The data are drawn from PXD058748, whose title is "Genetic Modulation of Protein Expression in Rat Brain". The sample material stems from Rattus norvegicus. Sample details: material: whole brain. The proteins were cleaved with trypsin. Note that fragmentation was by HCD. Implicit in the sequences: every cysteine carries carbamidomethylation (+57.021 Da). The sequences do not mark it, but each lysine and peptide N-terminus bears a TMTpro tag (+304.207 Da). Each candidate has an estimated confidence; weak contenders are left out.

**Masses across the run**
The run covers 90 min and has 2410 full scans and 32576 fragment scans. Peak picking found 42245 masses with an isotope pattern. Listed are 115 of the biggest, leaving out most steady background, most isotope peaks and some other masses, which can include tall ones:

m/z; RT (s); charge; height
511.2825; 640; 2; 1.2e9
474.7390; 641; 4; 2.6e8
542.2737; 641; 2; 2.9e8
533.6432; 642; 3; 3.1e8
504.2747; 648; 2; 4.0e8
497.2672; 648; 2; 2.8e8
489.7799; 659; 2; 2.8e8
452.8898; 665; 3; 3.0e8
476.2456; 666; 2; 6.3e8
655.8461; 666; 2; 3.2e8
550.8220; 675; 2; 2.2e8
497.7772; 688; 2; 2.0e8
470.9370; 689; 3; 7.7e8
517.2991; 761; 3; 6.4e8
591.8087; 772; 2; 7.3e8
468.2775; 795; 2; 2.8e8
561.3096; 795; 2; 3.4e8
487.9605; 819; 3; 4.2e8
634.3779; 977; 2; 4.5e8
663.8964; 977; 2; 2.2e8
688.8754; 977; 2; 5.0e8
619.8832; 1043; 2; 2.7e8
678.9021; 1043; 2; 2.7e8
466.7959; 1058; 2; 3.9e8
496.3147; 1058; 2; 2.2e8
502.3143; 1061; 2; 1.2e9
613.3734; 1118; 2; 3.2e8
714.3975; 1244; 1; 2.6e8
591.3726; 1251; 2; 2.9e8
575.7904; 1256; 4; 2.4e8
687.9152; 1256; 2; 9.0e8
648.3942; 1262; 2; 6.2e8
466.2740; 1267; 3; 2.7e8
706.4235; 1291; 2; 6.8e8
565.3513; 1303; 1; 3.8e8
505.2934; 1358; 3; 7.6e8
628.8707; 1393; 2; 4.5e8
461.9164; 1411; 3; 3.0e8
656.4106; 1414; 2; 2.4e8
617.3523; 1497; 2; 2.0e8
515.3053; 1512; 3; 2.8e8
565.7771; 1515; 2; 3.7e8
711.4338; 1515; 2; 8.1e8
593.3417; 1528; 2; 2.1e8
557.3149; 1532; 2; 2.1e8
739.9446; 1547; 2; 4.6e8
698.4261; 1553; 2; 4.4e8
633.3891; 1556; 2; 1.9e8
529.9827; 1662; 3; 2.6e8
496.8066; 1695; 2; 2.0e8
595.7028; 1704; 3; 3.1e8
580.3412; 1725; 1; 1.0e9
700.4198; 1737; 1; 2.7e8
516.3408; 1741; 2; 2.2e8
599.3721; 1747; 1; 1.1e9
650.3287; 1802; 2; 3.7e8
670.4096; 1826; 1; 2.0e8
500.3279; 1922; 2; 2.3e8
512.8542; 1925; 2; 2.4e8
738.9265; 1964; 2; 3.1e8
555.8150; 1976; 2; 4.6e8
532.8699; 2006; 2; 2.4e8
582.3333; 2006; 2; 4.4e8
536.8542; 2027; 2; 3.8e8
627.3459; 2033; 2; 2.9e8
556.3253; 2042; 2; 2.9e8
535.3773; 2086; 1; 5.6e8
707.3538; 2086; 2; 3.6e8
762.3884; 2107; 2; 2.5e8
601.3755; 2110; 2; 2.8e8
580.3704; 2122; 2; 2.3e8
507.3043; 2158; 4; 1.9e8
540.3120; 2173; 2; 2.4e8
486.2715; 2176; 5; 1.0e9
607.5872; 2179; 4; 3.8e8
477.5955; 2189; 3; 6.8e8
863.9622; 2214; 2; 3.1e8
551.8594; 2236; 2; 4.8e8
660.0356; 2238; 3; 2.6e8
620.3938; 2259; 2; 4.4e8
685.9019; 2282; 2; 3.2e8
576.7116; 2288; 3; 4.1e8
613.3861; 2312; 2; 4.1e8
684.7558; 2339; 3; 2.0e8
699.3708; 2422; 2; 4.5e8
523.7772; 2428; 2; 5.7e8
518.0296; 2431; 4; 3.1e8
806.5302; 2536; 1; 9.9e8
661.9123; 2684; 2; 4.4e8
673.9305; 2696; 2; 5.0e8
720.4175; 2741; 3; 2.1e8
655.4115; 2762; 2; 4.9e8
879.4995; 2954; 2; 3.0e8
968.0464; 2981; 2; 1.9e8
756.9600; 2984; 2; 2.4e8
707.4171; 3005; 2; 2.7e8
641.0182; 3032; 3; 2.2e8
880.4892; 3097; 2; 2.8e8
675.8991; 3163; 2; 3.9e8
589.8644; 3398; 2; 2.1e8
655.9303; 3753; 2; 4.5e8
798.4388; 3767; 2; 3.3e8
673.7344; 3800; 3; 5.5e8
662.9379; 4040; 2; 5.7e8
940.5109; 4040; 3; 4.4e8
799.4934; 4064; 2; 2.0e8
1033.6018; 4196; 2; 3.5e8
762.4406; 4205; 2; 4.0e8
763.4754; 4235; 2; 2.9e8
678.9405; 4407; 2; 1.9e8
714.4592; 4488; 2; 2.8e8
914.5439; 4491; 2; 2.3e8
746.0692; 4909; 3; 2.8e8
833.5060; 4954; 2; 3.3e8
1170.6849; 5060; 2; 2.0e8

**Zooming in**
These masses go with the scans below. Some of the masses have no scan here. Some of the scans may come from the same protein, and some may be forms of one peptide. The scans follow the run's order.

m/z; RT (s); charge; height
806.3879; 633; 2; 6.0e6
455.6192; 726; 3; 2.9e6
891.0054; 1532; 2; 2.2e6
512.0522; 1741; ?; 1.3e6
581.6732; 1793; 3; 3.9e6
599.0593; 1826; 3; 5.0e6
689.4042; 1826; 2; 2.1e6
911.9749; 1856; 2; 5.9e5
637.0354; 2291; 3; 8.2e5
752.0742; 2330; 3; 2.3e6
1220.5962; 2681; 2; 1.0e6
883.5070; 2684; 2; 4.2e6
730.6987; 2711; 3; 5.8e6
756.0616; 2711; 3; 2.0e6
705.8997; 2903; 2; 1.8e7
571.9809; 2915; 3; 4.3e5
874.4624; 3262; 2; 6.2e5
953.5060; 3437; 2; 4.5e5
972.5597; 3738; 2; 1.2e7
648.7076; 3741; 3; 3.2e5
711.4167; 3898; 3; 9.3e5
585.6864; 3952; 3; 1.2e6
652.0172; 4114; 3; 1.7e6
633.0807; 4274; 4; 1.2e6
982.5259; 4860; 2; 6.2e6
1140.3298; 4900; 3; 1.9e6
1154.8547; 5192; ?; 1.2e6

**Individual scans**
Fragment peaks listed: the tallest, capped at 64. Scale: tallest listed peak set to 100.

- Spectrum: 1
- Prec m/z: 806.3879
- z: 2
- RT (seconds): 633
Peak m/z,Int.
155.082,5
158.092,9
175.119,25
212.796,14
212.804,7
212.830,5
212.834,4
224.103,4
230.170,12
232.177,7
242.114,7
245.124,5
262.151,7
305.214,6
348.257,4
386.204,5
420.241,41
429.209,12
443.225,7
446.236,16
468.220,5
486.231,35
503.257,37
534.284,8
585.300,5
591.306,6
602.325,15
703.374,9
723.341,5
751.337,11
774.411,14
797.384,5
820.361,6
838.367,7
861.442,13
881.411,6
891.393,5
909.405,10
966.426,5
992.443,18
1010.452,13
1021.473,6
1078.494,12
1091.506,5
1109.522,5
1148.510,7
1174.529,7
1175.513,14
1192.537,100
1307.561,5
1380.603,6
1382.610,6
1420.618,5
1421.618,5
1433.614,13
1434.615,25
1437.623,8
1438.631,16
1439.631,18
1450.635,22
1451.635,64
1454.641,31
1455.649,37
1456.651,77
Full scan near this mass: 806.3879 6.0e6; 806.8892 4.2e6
Assignments:
- 175.12: y1 +R
- 262.15: y2 +S
- 446.24: y4 +PS
- 503.26: y5 +G
- 602.33: y6 +V
- 703.37: y7 +T
- 774.41: y8 +A
- 861.44: y9 +S
- 1021.47: y10 +C
- 1078.49: y11 +G
- 1192.54: y12 +N
- 420.24: b1 +D
- 534.28: b2 +N
- 591.31: b3 +G
- 751.34: b4 +C
- 838.37: b5 +S
- 909.41: b6 +A
- 1010.45: b7 +T
- 1109.52: b8 +V
- 158.09: y1-NH3
- 245.12: y2-NH3
- 429.21: y4-NH3
- 486.23: y5-NH3
- 585.30: y6-NH3
- 1174.53: y12-H2O
- 1175.51: y12-NH3
- 820.36: b5-H2O
- 891.39: b6-H2O
- 992.44: b7-H2O
- 1091.51: b8-H2O
- 723.34: a4
- 881.41: a6
- 797.38: prec-H2O++
- 155.08: internal GP
- 224.10: internal GPS-H2O
- 242.11: internal GPS
- 305.21: whole tag
Match: DNGCSATVGPSSR
Match confidence: 99%
Could also be: none found
Protein: BTB/POZ domain-containing protein 8 (Btbd8, D4A0X3)

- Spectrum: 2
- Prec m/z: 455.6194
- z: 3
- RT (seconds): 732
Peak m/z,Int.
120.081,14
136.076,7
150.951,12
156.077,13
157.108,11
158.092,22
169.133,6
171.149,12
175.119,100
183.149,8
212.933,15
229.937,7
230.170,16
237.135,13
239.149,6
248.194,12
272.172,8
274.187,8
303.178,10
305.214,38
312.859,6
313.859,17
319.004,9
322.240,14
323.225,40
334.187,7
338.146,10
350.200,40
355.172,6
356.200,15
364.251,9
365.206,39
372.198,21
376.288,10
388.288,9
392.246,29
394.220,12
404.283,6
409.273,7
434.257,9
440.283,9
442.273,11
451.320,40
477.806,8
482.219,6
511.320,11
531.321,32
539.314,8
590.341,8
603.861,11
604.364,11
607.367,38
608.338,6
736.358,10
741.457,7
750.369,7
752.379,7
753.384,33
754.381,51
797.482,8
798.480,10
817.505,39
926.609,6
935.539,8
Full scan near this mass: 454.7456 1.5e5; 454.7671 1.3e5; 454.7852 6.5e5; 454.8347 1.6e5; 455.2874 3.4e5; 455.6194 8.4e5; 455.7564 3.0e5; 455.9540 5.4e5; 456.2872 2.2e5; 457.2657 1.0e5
Assignments:
- 175.12: y1 +R
- 274.19: y2 +V
- 607.37: y5 +PVH
- 817.51: y7 +PL
- 392.25: b1 +S
- 477.81: b6++
- 157.11: y1-H2O
- 158.09: y1-NH3
- 394.22: y3-NH3
- 590.34: y5-NH3
- 531.32: b2-NH3
- 741.46: b4-NH3
- 364.25: a1
- 334.19: internal PVH
- 305.21: whole tag
Match: SRPLPVHVR
Match confidence: 99%
Could also be: none found
Protein: Immunoglobulin superfamily member 8 (Igsf8, A0A8I6ANQ3)

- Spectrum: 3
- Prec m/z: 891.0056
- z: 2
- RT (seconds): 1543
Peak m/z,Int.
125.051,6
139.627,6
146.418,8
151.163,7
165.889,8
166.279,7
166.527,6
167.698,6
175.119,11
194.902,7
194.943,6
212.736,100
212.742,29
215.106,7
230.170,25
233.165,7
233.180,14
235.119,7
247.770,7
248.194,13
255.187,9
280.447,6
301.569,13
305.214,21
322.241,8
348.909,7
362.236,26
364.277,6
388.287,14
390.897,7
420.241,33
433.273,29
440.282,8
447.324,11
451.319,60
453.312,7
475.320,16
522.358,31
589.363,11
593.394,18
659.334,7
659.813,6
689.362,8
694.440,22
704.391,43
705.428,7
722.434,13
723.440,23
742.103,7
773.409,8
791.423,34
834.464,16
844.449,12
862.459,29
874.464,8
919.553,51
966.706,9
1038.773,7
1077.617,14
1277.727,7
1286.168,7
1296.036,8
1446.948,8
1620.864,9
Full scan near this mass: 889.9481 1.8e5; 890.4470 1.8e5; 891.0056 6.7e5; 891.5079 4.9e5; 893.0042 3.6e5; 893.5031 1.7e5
Assignments:
- 451.32: y1 +K
- 522.36: y2 +A
- 593.39: y3 +A
- 694.44: y4 +T
- 919.55: y6 +PQ
- 1077.62: y8 +SA
- 362.24: b1 +G
- 475.32: b2 +L
- 589.36: b3 +N
- 704.39: b4 +D
- 791.42: b5 +S
- 862.46: b6 +A
- 773.41: b5-H2O
- 844.45: b6-H2O
- 447.32: a2
- 834.46: a6
- 305.21: whole tag
Match: GLNDSAPQTAAK
Match confidence: 99%
Could also be: none found
Protein: BTB/POZ domain-containing protein 8 (Btbd8, D4A0X3)

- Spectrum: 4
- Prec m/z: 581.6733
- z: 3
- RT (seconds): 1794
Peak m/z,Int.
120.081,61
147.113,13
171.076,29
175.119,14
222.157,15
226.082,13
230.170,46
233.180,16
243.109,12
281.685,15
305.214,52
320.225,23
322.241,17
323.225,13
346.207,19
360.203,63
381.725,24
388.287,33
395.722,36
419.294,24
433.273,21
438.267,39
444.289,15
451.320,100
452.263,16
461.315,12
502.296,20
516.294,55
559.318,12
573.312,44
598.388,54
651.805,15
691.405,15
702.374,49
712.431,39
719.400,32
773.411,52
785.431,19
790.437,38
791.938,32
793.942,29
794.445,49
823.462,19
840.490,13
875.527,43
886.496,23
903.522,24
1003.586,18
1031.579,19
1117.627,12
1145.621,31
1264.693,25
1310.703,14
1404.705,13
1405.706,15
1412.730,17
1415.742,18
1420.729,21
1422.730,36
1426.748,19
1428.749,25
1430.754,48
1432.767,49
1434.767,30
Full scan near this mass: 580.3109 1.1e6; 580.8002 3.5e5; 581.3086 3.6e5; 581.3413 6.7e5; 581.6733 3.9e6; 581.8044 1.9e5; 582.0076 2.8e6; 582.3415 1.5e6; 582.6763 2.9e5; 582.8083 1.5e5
Assignments:
- 451.32: y1 +K
- 598.39: y2 +F
- 712.43: y3 +N
- 840.49: y4 +Q
- 461.32: b1 +R
- 719.40: b3 +EE
- 360.20: b3++
- 790.44: b4 +A
- 395.72: b4++
- 903.52: b5 +I
- 452.26: b5++
- 1031.58: b6 +Q
- 516.29: b6++
- 1145.62: b7 +N
- 573.31: b7++
- 823.46: y4-NH3
- 1264.69: y8-H2O
- 702.37: b3-NH3
- 773.41: b4-NH3
- 886.50: b5-NH3
- 691.41: a3
- 875.53: a5
- 1003.59: a6
- 1117.63: a7
- 243.11: internal QN
- 120.08: immonium F
- 305.21: whole tag
Match: REEAIQNFK
Match confidence: 99%
Could also be: none found
Protein: Transcription elongation regulator 1 (Tcerg1, A0ABK0LU61)

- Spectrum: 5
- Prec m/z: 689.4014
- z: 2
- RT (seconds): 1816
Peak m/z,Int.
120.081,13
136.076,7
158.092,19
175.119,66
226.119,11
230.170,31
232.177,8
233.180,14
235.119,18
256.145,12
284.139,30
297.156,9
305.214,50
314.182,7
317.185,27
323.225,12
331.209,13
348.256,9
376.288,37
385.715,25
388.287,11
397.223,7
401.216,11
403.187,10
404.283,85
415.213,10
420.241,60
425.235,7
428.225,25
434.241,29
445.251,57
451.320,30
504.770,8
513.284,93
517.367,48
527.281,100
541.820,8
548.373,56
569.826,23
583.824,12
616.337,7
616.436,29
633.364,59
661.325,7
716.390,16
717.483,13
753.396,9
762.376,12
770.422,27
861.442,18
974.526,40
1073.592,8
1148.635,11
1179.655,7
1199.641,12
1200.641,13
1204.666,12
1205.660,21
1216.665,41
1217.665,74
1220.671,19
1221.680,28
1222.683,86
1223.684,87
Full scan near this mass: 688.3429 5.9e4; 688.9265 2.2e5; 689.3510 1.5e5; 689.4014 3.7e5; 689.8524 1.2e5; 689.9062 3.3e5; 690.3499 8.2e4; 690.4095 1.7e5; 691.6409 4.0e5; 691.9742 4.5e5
Assignments:
- 175.12: y1 +R
- 331.21: y3 +GV
- 445.25: y4 +N
- 661.33: y6 +SE
- 762.38: y7 +T
- 861.44: y8 +V
- 974.53: y9 +I
- 404.28: b1 +V
- 517.37: b2 +I
- 616.44: b3 +V
- 717.48: b4 +T
- 158.09: y1-NH3
- 314.18: y3-NH3
- 428.23: y4-NH3
- 376.29: a1
- 305.21: whole tag
Match: VIVTSENGVR
Match confidence: 99%
Could also be: none found
Protein: Tubulin tyrosine ligase like 12 (Ttll12, D4A1Q9)

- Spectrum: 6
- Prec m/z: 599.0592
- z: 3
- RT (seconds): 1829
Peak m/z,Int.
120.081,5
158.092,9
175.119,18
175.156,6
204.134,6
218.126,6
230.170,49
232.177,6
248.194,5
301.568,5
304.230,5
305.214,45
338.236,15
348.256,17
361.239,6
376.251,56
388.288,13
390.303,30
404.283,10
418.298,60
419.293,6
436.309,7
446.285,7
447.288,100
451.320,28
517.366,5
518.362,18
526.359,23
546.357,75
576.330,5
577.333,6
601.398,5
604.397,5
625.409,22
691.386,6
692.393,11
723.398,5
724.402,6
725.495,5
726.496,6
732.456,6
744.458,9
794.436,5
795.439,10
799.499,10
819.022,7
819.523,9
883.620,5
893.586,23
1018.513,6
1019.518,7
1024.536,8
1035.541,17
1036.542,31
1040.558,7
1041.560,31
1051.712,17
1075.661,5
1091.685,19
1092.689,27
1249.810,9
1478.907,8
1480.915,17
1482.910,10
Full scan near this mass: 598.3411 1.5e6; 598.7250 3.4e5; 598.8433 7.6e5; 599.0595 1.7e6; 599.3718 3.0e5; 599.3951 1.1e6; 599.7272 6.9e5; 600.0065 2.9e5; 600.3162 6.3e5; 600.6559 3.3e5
Assignments:
- 451.32: y1 +K
- 883.62: y2 +K
- 1051.71: y4 +PA
- 526.36: y4++
- 1249.81: y6 +PT
- 625.41: y6++
- 376.25: b1 +A
- 447.29: b2 +A
- 546.36: b3 +V
- 744.46: b5 +PT
- 348.26: a1
- 419.29: a2
- 518.36: a3
- 601.40: internal PAK
- 799.50: internal PTPAK
- 305.21: whole tag
Match: AAVPTPAKK
Match confidence: 99%
Could also be: none found
Protein: Nucleolin (Ncl, P13383)

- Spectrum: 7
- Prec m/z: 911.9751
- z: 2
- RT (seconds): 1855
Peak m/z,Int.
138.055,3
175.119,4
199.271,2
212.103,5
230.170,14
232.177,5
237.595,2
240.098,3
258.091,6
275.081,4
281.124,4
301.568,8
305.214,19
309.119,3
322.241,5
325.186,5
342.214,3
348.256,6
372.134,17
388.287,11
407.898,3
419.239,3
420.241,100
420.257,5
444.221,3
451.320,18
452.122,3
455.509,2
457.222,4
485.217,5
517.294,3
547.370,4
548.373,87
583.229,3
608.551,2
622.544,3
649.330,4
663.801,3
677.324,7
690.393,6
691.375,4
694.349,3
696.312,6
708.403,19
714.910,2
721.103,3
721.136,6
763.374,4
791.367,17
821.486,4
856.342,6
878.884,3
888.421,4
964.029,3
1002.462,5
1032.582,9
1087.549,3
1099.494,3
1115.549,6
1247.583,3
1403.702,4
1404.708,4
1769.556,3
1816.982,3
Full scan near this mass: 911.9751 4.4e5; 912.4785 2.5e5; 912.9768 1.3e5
Assignments:
- 451.32: y1 +K
- 548.37: y2 +P
- 708.40: y3 +C
- 821.49: y4 +L
- 1032.58: y6 +PN
- 1403.70: y9 +PCN
- 420.24: b1 +D
- 517.29: b2 +P
- 677.32: b3 +C
- 791.37: b4 +N
- 888.42: b5 +P
- 1002.46: b6 +N
- 1115.55: b7 +L
- 690.39: y3-H2O
- 691.38: y3-NH3
- 649.33: a3
- 763.37: a4
- 1087.55: a7
- 212.10: internal NP
- 258.09: internal PC
- 275.08: internal CN
- 325.19: internal PNL
- 372.13: internal PCN
- 485.22: internal PNLC
- 583.23: internal PCNPN
- 696.31: internal PCNPNL
- 305.21: whole tag
- 1404.71: y9 iso1
Match: DPCNPNLCPK
Match confidence: 99%
Could also be: none found
Protein: Reversion-inducing-cysteine-rich protein with kazal motifs (Reck, A0A8I5ZRL0)

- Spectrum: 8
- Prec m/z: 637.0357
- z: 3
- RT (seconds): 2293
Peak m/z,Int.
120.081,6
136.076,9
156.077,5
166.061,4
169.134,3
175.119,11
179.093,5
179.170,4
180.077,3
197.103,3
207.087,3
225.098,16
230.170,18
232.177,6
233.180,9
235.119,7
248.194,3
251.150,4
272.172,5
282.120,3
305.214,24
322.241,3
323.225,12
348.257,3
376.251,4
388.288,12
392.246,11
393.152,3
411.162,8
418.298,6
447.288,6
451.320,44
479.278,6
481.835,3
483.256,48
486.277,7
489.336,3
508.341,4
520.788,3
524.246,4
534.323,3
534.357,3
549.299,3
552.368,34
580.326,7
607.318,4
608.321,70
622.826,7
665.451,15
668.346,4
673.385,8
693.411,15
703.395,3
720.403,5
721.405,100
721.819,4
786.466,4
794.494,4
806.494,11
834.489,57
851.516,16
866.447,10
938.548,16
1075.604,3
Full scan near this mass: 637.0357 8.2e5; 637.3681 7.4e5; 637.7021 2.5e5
Assignments:
- 451.32: y1 +K
- 552.37: y2 +T
- 665.45: y3 +L
- 794.49: y4 +E
- 851.52: y5 +G
- 938.55: y6 +S
- 1075.60: y7 +H
- 392.25: b1 +S
- 479.28: b2 +S
- 608.32: b3 +E
- 721.41: b4 +L
- 834.49: b5 +I
- 486.28: b6++ +H
- 622.83: b9++ +SGE
- 534.36: y2-H2O
- 703.40: b4-H2O
- 520.79: b7-H2O++
- 549.30: b8-H2O++
- 580.33: a3
- 693.41: a4
- 806.49: a5
- 197.10: internal HS-CO
- 207.09: internal HS-H2O
- 225.10: internal HS
- 251.15: internal IH
- 282.12: internal HSG
- 411.16: internal HSGE
- 305.21: whole tag
Match: SSELIHSGELTK
Match confidence: 99%
Could also be: none found
Protein: Spermatogenesis associated 13 (Spata13, A0A8I6ACW7)

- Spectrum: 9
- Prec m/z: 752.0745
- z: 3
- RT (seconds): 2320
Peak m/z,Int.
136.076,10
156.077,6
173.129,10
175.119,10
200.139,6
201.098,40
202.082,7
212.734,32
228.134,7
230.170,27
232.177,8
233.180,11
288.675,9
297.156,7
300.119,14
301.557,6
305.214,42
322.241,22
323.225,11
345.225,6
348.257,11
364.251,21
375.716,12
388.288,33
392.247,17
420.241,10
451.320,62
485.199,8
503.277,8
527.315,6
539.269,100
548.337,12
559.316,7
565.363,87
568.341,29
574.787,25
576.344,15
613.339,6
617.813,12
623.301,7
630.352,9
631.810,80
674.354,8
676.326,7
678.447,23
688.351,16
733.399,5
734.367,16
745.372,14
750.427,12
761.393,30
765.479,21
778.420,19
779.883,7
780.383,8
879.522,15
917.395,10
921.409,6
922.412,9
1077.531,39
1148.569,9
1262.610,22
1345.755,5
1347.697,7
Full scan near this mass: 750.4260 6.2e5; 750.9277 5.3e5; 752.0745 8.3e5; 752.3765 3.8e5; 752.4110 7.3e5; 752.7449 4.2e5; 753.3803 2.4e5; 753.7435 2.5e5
Assignments:
- 451.32: y1 +K
- 565.36: y2 +N
- 678.45: y3 +I
- 765.48: y4 +S
- 879.52: y5 +N
- 576.34: b2 +RD
- 288.68: b2++
- 778.42: b4 +AM
- 1077.53: b7 +PSD
- 539.27: b7++
- 1148.57: b8 +A
- 574.79: b8++
- 1262.61: b9 +N
- 631.81: b9++
- 688.35: b10++ +L
- 745.37: b11++ +N
- 559.32: b2-NH3
- 630.35: b3-NH3
- 761.39: b4-NH3
- 623.30: b9-NH3++
- 779.88: b12-H2O++
- 750.43: a4
- 200.14: internal NL-CO
- 202.08: internal NS
- 228.13: internal NL
- 300.12: internal PSD
- 485.20: internal PSDAN
- 305.21: whole tag
- 780.38: b12-H2O++ iso1
Match: RDAMPSDANLNSINK
Match confidence: 99%
Could also be: none found
Protein: Protein phosphatase 3 catalytic subunit alpha (Ppp3ca, P63329)

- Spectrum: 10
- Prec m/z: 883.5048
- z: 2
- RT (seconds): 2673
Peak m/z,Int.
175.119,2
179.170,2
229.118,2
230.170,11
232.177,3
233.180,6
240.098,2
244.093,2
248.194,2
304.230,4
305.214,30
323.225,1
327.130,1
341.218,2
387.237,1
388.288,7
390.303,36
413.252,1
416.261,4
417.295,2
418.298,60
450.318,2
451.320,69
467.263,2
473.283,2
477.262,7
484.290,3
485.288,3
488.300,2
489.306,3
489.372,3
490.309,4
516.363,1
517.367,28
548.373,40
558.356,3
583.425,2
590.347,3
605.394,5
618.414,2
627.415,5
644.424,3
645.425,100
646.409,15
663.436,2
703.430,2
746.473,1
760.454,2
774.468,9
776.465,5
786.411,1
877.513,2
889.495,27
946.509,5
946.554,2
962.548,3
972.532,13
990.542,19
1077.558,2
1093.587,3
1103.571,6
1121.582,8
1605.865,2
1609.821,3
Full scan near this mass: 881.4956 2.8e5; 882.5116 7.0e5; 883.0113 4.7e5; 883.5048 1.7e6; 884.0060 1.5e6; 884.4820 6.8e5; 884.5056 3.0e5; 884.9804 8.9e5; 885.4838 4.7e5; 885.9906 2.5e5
Assignments:
- 451.32: y1 +K
- 548.37: y2 +P
- 645.43: y3 +P
- 776.47: y4 +M
- 877.51: y5 +T
- 418.30: b1 +I
- 517.37: b2 +V
- 646.41: b3 +E
- 774.47: b4 +Q
- 889.50: b5 +D
- 990.54: b6 +T
- 1121.58: b7 +M
- 627.42: y3-H2O
- 972.53: b6-H2O
- 1103.57: b7-H2O
- 390.30: a1
- 489.37: a2
- 618.41: a3
- 746.47: a4
- 962.55: a6
- 1093.59: a7
- 229.12: internal VE
- 244.09: internal QD
- 305.21: whole tag
Match: IVEQDTMPPK
Match confidence: 99%
Could also be: none found
Protein: RNA helicase (Ddx3y, A0A8I6A7A4)
Probably co-isolated: GDIIGVEGNPGK (2+), giving b2 477.26, b3 590.35, y3 605.39, b4 703.43, b5 760.45

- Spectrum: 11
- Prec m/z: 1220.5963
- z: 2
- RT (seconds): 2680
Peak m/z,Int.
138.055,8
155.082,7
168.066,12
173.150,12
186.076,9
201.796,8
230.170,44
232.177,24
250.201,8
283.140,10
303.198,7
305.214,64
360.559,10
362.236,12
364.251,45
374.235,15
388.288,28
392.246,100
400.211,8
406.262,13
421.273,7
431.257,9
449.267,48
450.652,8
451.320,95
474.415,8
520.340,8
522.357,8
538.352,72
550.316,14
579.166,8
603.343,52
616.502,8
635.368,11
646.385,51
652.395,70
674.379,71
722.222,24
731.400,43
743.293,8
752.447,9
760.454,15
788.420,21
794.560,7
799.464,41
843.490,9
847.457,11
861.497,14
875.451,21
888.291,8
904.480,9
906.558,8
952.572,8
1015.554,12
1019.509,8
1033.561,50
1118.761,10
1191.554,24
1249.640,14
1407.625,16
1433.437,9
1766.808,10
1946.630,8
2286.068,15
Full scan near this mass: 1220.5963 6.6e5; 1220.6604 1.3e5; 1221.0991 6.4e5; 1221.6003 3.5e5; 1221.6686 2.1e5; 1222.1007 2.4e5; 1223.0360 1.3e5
Assignments:
- 451.32: y1 +K
- 538.35: y2 +S
- 652.40: y3 +N
- 799.46: y4 +F
- 1033.56: y6 +SF
- 1249.64: y8 +TD
- 1766.81: y15
- 392.25: b1 +S
- 449.27: b2 +G
- 603.34: b4 +PG
- 674.38: b5 +A
- 731.40: b6 +G
- 788.42: b7 +G
- 875.45: b8 +S
- 1019.51: b10 +GS
- 1191.55: b12 +GD
- 1407.63: b14 +TD
- 520.34: y2-H2O
- 635.37: y3-NH3
- 1015.55: y6-H2O
- 431.26: b2-H2O
- 364.25: a1
- 421.27: a2
- 646.39: a5
- 847.46: a8
- 155.08: internal GP
- 283.14: internal GPGA
- 305.21: whole tag
Match: SGPGAGGSGSGDTDSFFNSK
Match confidence: 99%
Could also be: none found
Protein: Ephrin-B1 (Efnb1, P52796)

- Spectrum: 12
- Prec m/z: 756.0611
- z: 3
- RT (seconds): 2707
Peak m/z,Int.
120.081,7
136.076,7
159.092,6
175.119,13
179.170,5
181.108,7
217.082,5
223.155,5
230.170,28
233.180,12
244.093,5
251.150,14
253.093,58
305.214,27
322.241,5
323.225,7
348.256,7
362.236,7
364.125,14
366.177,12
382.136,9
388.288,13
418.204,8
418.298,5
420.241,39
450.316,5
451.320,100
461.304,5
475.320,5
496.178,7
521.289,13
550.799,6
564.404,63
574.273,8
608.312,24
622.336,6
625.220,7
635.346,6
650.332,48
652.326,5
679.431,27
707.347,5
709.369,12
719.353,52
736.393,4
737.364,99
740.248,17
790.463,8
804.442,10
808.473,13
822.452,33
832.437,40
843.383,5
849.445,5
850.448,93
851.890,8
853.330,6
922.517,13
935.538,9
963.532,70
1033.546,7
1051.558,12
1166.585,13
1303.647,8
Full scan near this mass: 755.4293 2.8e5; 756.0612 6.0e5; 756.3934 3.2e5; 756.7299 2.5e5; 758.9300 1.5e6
Assignments:
- 451.32: y1 +K
- 564.40: y2 +L
- 679.43: y3 +D
- 808.47: y4 +E
- 922.52: y5 +N
- 1051.56: y6 +E
- 1166.59: y7 +D
- 1303.65: y8 +H
- 652.33: y8++
- 420.24: b1 +D
- 521.29: b2 +T
- 650.33: b3 +E
- 737.36: b4 +S
- 850.45: b5 +L
- 963.53: b6 +L
- 550.80: b7++ +H
- 608.31: b8++ +D
- 851.89: b12++
- 790.46: y4-H2O
- 1033.55: y6-H2O
- 719.35: b4-H2O
- 832.44: b5-H2O
- 843.38: b12-NH3++
- 622.34: a3
- 709.37: a4
- 822.45: a5
- 935.54: a6
- 217.08: internal ES
- 223.16: internal LH-CO
- 244.09: internal EN
- 251.15: internal LH
- 253.09: internal HD
- 364.13: internal HDE-H2O
- 366.18: internal LHD
- 382.14: internal HDE
- 496.18: internal HDEN
- 305.21: whole tag
Match: DTESLLHDENEDLK
Match confidence: 99%
Could also be: none found
Protein: Peptide chain release factor 1-like, mitochondrial (Mtrf1l, Q4V7E5)

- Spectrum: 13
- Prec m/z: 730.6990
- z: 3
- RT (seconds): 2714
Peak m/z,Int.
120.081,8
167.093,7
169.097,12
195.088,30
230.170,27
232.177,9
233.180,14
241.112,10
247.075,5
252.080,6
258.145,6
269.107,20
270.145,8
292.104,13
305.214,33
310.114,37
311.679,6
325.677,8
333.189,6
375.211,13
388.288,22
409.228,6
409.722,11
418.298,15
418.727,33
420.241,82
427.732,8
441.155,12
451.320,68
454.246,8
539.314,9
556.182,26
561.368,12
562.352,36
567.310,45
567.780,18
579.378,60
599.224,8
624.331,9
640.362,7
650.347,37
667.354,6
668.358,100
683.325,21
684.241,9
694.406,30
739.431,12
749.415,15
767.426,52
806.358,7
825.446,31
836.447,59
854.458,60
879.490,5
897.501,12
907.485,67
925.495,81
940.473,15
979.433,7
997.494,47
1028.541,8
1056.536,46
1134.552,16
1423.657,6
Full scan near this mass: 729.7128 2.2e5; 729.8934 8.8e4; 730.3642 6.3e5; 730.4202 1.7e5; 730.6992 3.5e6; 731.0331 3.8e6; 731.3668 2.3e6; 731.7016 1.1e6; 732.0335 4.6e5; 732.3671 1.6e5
Assignments:
- 451.32: y1 +K
- 579.38: y2 +Q
- 694.41: y3 +D
- 825.45: y4 +M
- 940.47: y5 +D
- 997.49: y6 +G
- 1134.55: y7 +H
- 567.78: y7++
- 1423.66: y10 +SAM
- 420.24: b1 +D
- 567.31: b2 +F
- 668.36: b3 +T
- 767.43: b4 +V
- 854.46: b5 +S
- 925.50: b6 +A
- 1056.54: b7 +M
- 683.33: b10++ +HGD
- 806.36: b12++ +MD
- 561.37: y2-H2O
- 562.35: y2-NH3
- 650.35: b3-H2O
- 749.42: b4-H2O
- 836.45: b5-H2O
- 907.49: b6-H2O
- 539.31: a2
- 640.36: a3
- 739.43: a4
- 897.50: a6
- 1028.54: a7
- 167.09: internal HG-CO
- 195.09: internal HG
- 241.11: internal MH-CO
- 247.08: internal DM
- 258.15: internal VSA
- 269.11: internal MH
- 310.11: internal HGD
- 441.16: internal MHGD
- 120.08: immonium F
- 305.21: whole tag
Match: DFTVSAMHGDMDQK
Match confidence: 99%
Could also be: none found
Protein: RNA helicase (Eif4a1, F7F7A6)

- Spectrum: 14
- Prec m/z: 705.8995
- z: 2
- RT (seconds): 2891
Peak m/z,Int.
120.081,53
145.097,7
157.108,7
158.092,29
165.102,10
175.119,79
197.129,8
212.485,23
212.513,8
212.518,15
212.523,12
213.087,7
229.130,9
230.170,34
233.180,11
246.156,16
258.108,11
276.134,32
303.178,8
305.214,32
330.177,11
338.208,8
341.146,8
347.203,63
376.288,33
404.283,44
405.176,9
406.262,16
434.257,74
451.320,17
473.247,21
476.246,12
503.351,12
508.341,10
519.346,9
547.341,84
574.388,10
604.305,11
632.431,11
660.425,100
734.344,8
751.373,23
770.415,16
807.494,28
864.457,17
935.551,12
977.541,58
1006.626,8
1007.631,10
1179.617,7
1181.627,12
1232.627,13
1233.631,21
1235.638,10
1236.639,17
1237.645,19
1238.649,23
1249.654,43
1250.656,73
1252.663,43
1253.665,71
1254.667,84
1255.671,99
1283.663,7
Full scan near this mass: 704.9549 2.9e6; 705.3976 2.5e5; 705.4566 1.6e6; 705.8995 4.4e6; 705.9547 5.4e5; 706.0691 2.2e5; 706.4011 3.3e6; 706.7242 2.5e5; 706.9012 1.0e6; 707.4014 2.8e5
Assignments:
- 175.12: y1 +R
- 246.16: y2 +A
- 347.20: y3 +T
- 476.25: y4 +E
- 604.31: y5 +Q
- 751.37: y6 +F
- 864.46: y7 +I
- 977.54: y8 +L
- 434.26: b1 +E
- 547.34: b2 +L
- 660.43: b3 +I
- 807.49: b4 +F
- 935.55: b5 +Q
- 157.11: y1-H2O
- 158.09: y1-NH3
- 229.13: y2-NH3
- 330.18: y3-NH3
- 734.34: y6-NH3
- 406.26: a1
- 519.35: a2
- 632.43: a3
- 258.11: internal QE
- 276.13: internal FQ
- 405.18: internal FQE
- 120.08: immonium F
- 305.21: whole tag
Match: ELIFQETAR
Match confidence: 99%
Could also be: none found
Protein: Mitogen-activated protein kinase 3 (Mapk3, P21708)

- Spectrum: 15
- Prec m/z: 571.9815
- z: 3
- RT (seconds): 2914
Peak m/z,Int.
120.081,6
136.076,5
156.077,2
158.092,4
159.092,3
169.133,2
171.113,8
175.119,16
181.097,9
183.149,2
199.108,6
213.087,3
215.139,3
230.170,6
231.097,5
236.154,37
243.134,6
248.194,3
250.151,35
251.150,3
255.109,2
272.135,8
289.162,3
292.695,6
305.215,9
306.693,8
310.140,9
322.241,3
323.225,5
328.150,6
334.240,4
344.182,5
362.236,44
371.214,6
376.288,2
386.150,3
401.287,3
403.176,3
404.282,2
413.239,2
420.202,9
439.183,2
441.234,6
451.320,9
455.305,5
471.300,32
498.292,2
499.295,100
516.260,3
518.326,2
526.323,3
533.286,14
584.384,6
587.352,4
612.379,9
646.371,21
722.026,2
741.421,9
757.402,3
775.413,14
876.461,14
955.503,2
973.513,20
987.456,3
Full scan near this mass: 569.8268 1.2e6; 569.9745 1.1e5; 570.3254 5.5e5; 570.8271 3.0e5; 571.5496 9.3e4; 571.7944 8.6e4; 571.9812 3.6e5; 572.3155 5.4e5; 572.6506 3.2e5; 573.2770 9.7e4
Assignments:
- 175.12: y1 +R
- 289.16: y2 +N
- 420.20: y3 +M
- 533.29: y4 +L
- 646.37: y5 +L
- 775.41: y6 +E
- 876.46: y7 +T
- 973.51: y8 +P
- 362.24: b1 +G
- 499.30: b2 +H
- 250.15: b2++
- 612.38: b3 +L
- 306.69: b3++
- 741.42: b4 +E
- 371.21: b4++
- 158.09: y1-NH3
- 272.14: y2-NH3
- 403.18: y3-NH3
- 516.26: y4-NH3
- 757.40: y6-H2O
- 955.50: y8-H2O
- 334.24: a1
- 471.30: a2
- 584.38: a3
- 171.11: internal PT-CO
- 181.10: internal PT-H2O
- 199.11: internal PT
- 213.09: internal TE-H2O
- 215.14: internal LE-CO
- 231.10: internal TE
- 243.13: internal LE
- 251.15: internal HL
- 310.14: internal EPT-H2O
- 328.15: internal EPT
- 344.18: internal TEL
- 441.23: internal LEPT
- 305.22: whole tag
Match: GHLEPTELLMNR
Match confidence: 99%
Could also be: none found
Protein: Zinc finger E-box binding homeobox 2 (Zeb2, A0A8I6GES1)

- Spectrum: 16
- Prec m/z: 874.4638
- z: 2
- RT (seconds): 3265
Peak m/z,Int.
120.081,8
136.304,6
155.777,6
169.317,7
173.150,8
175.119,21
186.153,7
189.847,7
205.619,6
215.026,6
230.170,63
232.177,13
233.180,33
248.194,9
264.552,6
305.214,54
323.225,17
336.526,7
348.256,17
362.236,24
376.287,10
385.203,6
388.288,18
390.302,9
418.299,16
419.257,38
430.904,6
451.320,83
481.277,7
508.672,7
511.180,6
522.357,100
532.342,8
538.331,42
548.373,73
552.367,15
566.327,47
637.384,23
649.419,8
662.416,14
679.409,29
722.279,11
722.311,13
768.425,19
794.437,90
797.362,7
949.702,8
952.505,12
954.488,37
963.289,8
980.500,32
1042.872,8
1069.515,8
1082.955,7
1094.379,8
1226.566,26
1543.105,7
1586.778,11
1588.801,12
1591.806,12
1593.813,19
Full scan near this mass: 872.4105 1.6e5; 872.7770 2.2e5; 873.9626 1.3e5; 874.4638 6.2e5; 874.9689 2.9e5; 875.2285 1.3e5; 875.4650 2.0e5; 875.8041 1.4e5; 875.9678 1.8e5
Assignments:
- 451.32: y1 +K
- 522.36: y2 +A
- 637.38: y3 +D
- 768.43: y4 +M
- 954.49: y6 +GE
- 1069.52: y7 +D
- 362.24: b1 +G
- 419.26: b2 +G
- 566.33: b3 +F
- 679.41: b4 +L
- 794.44: b5 +D
- 980.50: b7 +GE
- 1226.57: b9 +MD
- 538.33: a3
- 952.51: a7
- 120.08: immonium F
- 305.21: whole tag
Match: GGFLDGEMDAK
Match confidence: 99%
Could also be: none found
Protein: CREB-regulated transcription coactivator 2 (Crtc2, Q3LRZ1)

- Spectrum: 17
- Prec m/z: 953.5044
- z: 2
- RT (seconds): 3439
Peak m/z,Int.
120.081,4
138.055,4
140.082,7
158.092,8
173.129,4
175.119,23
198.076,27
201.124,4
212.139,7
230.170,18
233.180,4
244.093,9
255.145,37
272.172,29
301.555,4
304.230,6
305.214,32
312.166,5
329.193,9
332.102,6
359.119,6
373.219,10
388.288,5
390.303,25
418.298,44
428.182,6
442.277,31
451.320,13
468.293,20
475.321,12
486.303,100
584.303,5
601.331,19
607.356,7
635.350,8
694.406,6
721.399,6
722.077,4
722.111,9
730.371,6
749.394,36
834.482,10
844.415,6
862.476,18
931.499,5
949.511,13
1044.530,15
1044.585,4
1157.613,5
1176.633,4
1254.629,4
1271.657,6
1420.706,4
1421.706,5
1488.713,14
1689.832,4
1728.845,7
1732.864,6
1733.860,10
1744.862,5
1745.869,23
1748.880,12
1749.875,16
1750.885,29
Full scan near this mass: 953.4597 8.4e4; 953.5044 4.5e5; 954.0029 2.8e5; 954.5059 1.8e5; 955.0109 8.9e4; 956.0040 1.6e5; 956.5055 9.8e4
Assignments:
- 175.12: y1 +R
- 272.17: y2 +P
- 373.22: y3 +T
- 486.30: y4 +I
- 601.33: y5 +D
- 730.37: y6 +E
- 844.42: y7 +N
- 1044.53: y9 +SI
- 1157.61: y10 +I
- 1271.66: y11 +N
- 1488.71: y13 +GC
- 418.30: b1 +L
- 475.32: b2 +G
- 635.35: b3 +C
- 749.39: b4 +N
- 862.48: b5 +I
- 949.51: b6 +S
- 1176.63: b8 +IN
- 1420.71: b10 +ED
- 158.09: y1-NH3
- 255.15: y2-NH3
- 468.29: y4-H2O
- 584.30: y5-NH3
- 1254.63: y11-NH3
- 931.50: b6-H2O
- 1044.59: b7-H2O
- 390.30: a1
- 607.36: a3
- 721.40: a4
- 834.48: a5
- 173.13: internal IS-CO
- 201.12: internal IS
- 244.09: internal NE
- 332.10: internal GCN
- 359.12: internal NED
- 305.21: whole tag
- 1421.71: b10 iso1
Match: LGCNISINEDITPR
Match confidence: 99%
Could also be: none found
Protein: AMSH-like protease (Stambpl1, M0RA63)

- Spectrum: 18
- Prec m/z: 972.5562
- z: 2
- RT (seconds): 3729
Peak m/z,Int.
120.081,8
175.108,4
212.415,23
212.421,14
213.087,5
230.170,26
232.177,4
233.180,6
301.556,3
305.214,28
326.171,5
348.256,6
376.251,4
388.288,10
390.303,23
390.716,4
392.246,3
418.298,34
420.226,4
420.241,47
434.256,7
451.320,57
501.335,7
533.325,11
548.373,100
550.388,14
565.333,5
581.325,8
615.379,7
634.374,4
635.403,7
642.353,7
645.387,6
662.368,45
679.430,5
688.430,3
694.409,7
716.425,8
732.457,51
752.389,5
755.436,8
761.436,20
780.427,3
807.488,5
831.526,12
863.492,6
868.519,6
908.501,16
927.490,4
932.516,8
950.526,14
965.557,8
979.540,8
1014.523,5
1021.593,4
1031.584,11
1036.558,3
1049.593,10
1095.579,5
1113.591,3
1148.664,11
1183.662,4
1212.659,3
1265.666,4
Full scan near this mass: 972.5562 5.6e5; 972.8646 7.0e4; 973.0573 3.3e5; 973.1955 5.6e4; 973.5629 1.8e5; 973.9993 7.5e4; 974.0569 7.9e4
Assignments:
- 451.32: y1 +K
- 550.39: y2 +V
- 679.43: y3 +E
- 807.49: y4 +Q
- 965.56: y6 +GT
- 1183.66: y8 +FA
- 420.24: b1 +D
- 533.33: b2 +L
- 662.37: b3 +E
- 761.44: b4 +V
- 908.50: b5 +F
- 979.54: b6 +A
- 1036.56: b7 +G
- 1265.67: b9 +TQ
- 392.25: a1
- 634.37: a3
- 120.08: immonium F
- 305.21: whole tag
Match: DLEVFAGTQEVK
Match confidence: 90%
Could also be: none found
Protein: Methenyltetrahydrofolate synthase domain-containing protein (Mthfsd, A0ABK0LWI4)
Probably co-isolated: IM[Oxidation]NTFSVVPSPK (2+), giving y2 548.37, b2 565.33, y3 635.40, y4 732.46, b4 780.43, y5 831.53, b5 927.49, b6 1014.52, b7 1113.59, b8 1212.66

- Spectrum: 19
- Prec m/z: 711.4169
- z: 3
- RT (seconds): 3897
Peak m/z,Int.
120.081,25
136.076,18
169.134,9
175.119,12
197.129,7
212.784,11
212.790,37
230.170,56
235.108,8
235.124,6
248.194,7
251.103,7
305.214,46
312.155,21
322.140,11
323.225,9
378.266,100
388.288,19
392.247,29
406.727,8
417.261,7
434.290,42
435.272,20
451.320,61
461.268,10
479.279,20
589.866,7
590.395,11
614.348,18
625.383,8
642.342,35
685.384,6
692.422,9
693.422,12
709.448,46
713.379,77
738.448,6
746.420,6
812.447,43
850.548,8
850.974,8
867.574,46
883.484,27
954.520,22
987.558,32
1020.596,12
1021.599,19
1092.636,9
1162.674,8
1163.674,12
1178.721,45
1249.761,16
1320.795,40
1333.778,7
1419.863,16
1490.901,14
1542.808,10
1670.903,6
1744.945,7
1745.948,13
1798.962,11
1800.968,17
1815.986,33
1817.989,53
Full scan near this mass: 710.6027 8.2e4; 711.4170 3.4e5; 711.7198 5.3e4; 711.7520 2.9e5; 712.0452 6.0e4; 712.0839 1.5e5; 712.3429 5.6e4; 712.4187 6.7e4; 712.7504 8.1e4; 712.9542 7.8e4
Assignments:
- 451.32: y1 +K
- 867.57: y4 +FLR
- 434.29: y4++
- 1178.72: y7 +PVD
- 589.87: y7++
- 1249.76: y8 +A
- 625.38: y8++
- 1320.80: y9 +A
- 1419.86: y10 +V
- 1490.90: y11 +A
- 392.25: b1 +S
- 479.28: b2 +S
- 642.34: b3 +Y
- 713.38: b4 +A
- 812.45: b5 +V
- 883.48: b6 +A
- 954.52: b7 +A
- 590.40: y2-NH3
- 850.55: y4-NH3
- 461.27: b2-H2O
- 614.35: a3
- 685.38: a4
- 169.13: internal PV-CO
- 197.13: internal PV
- 235.11: internal YA
- 251.10: internal SY
- 312.16: internal PVD
- 322.14: internal SYA
- 417.26: internal FLR
- 120.08: immonium F
- 136.08: immonium Y
- 305.21: whole tag
Match: SSYAVAAPVDFLRK
Match confidence: 99%
Could also be: none found
Protein: Membrane-associated phosphatidylinositol transfer protein 1 (Pitpnm1, Q5U2N3)

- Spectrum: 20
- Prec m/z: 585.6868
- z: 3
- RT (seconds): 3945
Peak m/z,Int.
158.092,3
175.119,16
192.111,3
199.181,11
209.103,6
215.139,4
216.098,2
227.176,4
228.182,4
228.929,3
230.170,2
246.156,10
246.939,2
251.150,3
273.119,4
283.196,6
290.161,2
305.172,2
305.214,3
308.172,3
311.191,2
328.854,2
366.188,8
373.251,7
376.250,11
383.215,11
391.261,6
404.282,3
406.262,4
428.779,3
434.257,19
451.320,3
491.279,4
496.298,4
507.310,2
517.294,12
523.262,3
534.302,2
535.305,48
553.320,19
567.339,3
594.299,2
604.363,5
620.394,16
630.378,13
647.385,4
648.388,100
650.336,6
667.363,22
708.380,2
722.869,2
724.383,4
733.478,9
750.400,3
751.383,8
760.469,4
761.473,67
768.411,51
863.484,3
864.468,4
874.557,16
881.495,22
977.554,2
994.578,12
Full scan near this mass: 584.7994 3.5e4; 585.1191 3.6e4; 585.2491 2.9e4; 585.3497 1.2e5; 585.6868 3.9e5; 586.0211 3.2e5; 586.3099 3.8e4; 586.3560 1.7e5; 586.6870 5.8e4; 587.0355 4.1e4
Assignments:
- 175.12: y1 +R
- 246.16: y2 +A
- 383.22: y3 +H
- 192.11: y3++
- 496.30: y4 +L
- 553.32: y5 +G
- 667.36: y6 +N
- 768.41: y7 +T
- 881.50: y8 +I
- 994.58: y9 +L
- 434.26: b1 +E
- 535.31: b2 +T
- 648.39: b3 +L
- 761.47: b4 +I
- 874.56: b5 +L
- 158.09: y1-NH3
- 366.19: y3-NH3
- 650.34: y6-NH3
- 750.40: y7-H2O
- 751.38: y7-NH3
- 863.48: y8-H2O
- 864.47: y8-NH3
- 977.55: y9-NH3
- 517.29: b2-H2O
- 630.38: b3-H2O
- 406.26: a1
- 507.31: a2
- 620.39: a3
- 733.48: a4
- 199.18: internal LI-CO
- 209.10: internal HA
- 215.14: internal TL
- 216.10: internal TN
- 227.18: internal LI
- 251.15: internal LH
- 273.12: internal TNG
- 308.17: internal GLH
- 305.21: whole tag
Match: ETLILITNGLHAR
Match confidence: 99%
Could also be: none found
Protein: Hyaluronan and proteoglycan link protein 2 (Hapln2, Q9ESM2)

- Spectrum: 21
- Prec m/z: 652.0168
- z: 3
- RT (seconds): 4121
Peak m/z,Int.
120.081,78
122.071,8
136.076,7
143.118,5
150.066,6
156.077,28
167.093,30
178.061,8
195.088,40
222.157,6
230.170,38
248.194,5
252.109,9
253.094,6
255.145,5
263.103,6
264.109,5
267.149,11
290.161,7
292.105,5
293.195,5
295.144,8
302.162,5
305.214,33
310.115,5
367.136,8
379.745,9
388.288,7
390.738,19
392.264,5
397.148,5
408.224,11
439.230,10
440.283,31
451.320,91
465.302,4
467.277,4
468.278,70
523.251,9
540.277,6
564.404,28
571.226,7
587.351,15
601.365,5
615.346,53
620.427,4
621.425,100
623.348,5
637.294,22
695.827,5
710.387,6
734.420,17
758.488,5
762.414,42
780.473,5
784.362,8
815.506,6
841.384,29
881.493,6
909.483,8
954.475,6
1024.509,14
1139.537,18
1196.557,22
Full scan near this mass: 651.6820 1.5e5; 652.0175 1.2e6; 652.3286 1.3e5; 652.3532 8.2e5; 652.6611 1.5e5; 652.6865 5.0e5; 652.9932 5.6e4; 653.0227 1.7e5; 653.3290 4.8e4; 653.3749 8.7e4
Assignments:
- 451.32: y1 +K
- 564.40: y2 +L
- 621.43: y3 +G
- 758.49: y4 +H
- 379.75: y4++
- 815.51: y5 +G
- 468.28: b1 +Y
- 615.35: b2 +F
- 762.41: b3 +F
- 909.48: b4 +F
- 1024.51: b5 +D
- 1139.54: b6 +D
- 1196.56: b7 +G
- 695.83: b9++ +HG
- 440.28: a1
- 587.35: a2
- 734.42: a3
- 881.49: a4
- 167.09: internal GH-CO
- 195.09: internal GH
- 252.11: internal GHG
- 263.10: internal FD
- 267.15: internal FF-CO
- 295.14: internal FF
- 310.12: internal DGH
- 367.14: internal DGHG
- 120.08: immonium F
- 136.08: immonium Y
- 305.21: whole tag
Match: YFFFDDGHGLK
Match confidence: 99%
Could also be: none found
Protein: Signal peptidase complex subunit 3 (Spcs3, Q568Z4)

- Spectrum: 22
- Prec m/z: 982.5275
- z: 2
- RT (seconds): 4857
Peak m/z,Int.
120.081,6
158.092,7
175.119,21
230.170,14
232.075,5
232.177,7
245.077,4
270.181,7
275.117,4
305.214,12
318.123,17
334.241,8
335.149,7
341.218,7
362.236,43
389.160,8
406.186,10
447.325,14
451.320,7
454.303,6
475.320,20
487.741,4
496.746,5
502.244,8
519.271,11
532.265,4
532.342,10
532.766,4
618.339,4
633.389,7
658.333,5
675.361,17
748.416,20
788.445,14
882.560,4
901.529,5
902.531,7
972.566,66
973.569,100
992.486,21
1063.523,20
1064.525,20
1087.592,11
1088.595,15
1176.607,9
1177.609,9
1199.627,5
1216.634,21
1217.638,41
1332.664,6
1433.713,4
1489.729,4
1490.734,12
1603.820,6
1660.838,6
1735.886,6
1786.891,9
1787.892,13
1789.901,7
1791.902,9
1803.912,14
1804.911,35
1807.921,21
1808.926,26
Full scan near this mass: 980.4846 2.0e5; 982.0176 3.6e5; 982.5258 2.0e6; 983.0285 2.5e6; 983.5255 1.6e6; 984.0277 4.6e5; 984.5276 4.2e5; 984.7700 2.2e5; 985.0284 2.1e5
Assignments:
- 175.12: y1 +R
- 335.15: y2 +C
- 406.19: y3 +A
- 519.27: y4 +L
- 618.34: y5 +V
- 675.36: y6 +G
- 788.45: y7 +I
- 901.53: y8 +I
- 972.57: y9 +A
- 1087.59: y10 +D
- 1216.63: y11 +E
- 1489.73: y14 +GTD
- 362.24: b1 +G
- 475.32: b2 +L
- 532.34: b3 +G
- 633.39: b4 +T
- 748.42: b5 +D
- 992.49: b7 +ED
- 1063.52: b8 +A
- 1176.61: b9 +I
- 158.09: y1-NH3
- 318.12: y2-NH3
- 389.16: y3-NH3
- 502.24: y4-NH3
- 658.33: y6-NH3
- 334.24: a1
- 447.33: a2
- 232.08: internal AC
- 245.08: internal DE
- 270.18: internal IGV
- 341.22: internal GVLA
- 305.21: whole tag
- 1064.53: b8 iso1
- 1088.60: y10 iso1
- 1177.61: b9 iso1
Match: GLGTDEDAIIGVLACR
Match confidence: 99%
Could also be: none found
Protein: Annexin A4 (Anxa4, P55260)

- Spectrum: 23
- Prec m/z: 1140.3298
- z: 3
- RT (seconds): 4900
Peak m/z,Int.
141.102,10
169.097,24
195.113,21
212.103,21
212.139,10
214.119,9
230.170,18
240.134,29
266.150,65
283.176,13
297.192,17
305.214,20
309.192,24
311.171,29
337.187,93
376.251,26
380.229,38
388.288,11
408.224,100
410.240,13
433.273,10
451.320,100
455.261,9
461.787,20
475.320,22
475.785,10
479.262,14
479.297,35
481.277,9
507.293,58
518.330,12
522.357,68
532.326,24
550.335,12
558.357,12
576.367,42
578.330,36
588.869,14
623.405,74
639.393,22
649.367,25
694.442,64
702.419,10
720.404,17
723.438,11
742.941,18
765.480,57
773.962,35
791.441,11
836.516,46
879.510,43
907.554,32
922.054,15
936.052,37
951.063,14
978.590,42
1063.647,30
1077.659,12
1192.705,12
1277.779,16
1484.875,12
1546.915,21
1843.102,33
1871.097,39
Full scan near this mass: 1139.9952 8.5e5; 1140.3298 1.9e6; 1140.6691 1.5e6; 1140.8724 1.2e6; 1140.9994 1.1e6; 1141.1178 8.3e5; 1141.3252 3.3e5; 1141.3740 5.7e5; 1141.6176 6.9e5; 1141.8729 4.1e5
Assignments:
- 451.32: y1 +K
- 522.36: y2 +A
- 623.41: y3 +T
- 694.44: y4 +A
- 765.48: y5 +A
- 836.52: y6 +A
- 907.55: y7 +A
- 978.59: y8 +A
- 1077.66: y9 +V
- 1484.88: y14
- 742.94: y14++
- 376.25: b1 +A
- 475.32: b2 +V
- 576.37: b3 +T
- 558.36: b3-H2O
- 1063.65: b8-CH4SO
- 1277.78: b10-CH4SO
- 1546.92: b13-CH4SO
- 1871.10: b17-CH4SO
- 212.10: internal PGG
- 214.12: internal AAA
- 240.13: internal PAA
- 266.15: internal PPA
- 311.17: internal PAAA
- 337.19: internal PPAA
- 408.22: internal PPAAA
- 410.24: internal PAAAV
- 481.28: internal PAAAVA
- 507.29: internal PPAAAV
- 305.21: whole tag
Match: AVTPPM[Oxidation]PLLTPATPGGLPPAAAVAAAAATAK
Match confidence: 90%
Could also be: none found
Protein: Poly(U)-binding-splicing factor PUF60 (Puf60, Q9WV25)

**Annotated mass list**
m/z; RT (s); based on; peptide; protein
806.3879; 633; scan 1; DNGCSATVGPSSR; Btbd8
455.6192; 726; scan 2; SRPLPVHVR; Igsf8
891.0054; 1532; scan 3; GLNDSAPQTAAK; Btbd8
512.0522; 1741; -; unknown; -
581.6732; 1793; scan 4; REEAIQNFK; Tcerg1
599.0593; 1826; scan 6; AAVPTPAKK; Ncl
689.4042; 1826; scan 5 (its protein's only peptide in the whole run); VIVTSENGVR; Ttll12 (rests on one peptide)
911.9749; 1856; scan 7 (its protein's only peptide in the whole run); DPCNPNLCPK; Reck (rests on one peptide)
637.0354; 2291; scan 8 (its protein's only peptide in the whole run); SSELIHSGELTK; Spata13 (rests on one peptide)
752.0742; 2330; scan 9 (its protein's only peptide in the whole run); RDAMPSDANLNSINK; Ppp3ca (rests on one peptide)
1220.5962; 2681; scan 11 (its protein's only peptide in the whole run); SGPGAGGSGSGDTDSFFNSK; Efnb1 (rests on one peptide)
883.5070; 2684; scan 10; IVEQDTMPPK; Ddx3y
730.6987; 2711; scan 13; DFTVSAMHGDMDQK; Eif4a1
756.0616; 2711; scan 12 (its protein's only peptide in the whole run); DTESLLHDENEDLK; Mtrf1l (rests on one peptide)
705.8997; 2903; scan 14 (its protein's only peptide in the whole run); ELIFQETAR; Mapk3 (rests on one peptide)
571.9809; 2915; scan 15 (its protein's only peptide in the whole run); GHLEPTELLMNR; Zeb2 (rests on one peptide)
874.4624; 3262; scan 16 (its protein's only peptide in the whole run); GGFLDGEMDAK; Crtc2 (rests on one peptide)
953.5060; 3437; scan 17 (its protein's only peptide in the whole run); LGCNISINEDITPR; Stambpl1 (rests on one peptide)
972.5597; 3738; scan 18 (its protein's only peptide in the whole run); DLEVFAGTQEVK; Mthfsd (rests on one peptide)
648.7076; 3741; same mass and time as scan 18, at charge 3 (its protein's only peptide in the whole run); DLEVFAGTQEVK; Mthfsd (rests on one peptide)
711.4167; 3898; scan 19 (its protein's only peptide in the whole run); SSYAVAAPVDFLRK; Pitpnm1 (rests on one peptide)
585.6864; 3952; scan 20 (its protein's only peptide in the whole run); ETLILITNGLHAR; Hapln2 (rests on one peptide)
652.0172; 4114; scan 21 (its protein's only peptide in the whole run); YFFFDDGHGLK; Spcs3 (rests on one peptide)
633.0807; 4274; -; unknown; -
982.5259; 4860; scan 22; GLGTDEDAIIGVLACR; Anxa4
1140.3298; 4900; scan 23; AVTPPM[Oxidation]PLLTPATPGGLPPAAAVAAAAATAK; Puf60
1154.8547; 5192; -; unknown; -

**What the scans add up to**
- Scans 1 and 3: 2 peptides of BTB/POZ domain-containing protein 8 (Btbd8, D4A0X3). These scans cover residues 704-716 and 809-820 of its 1749 residues.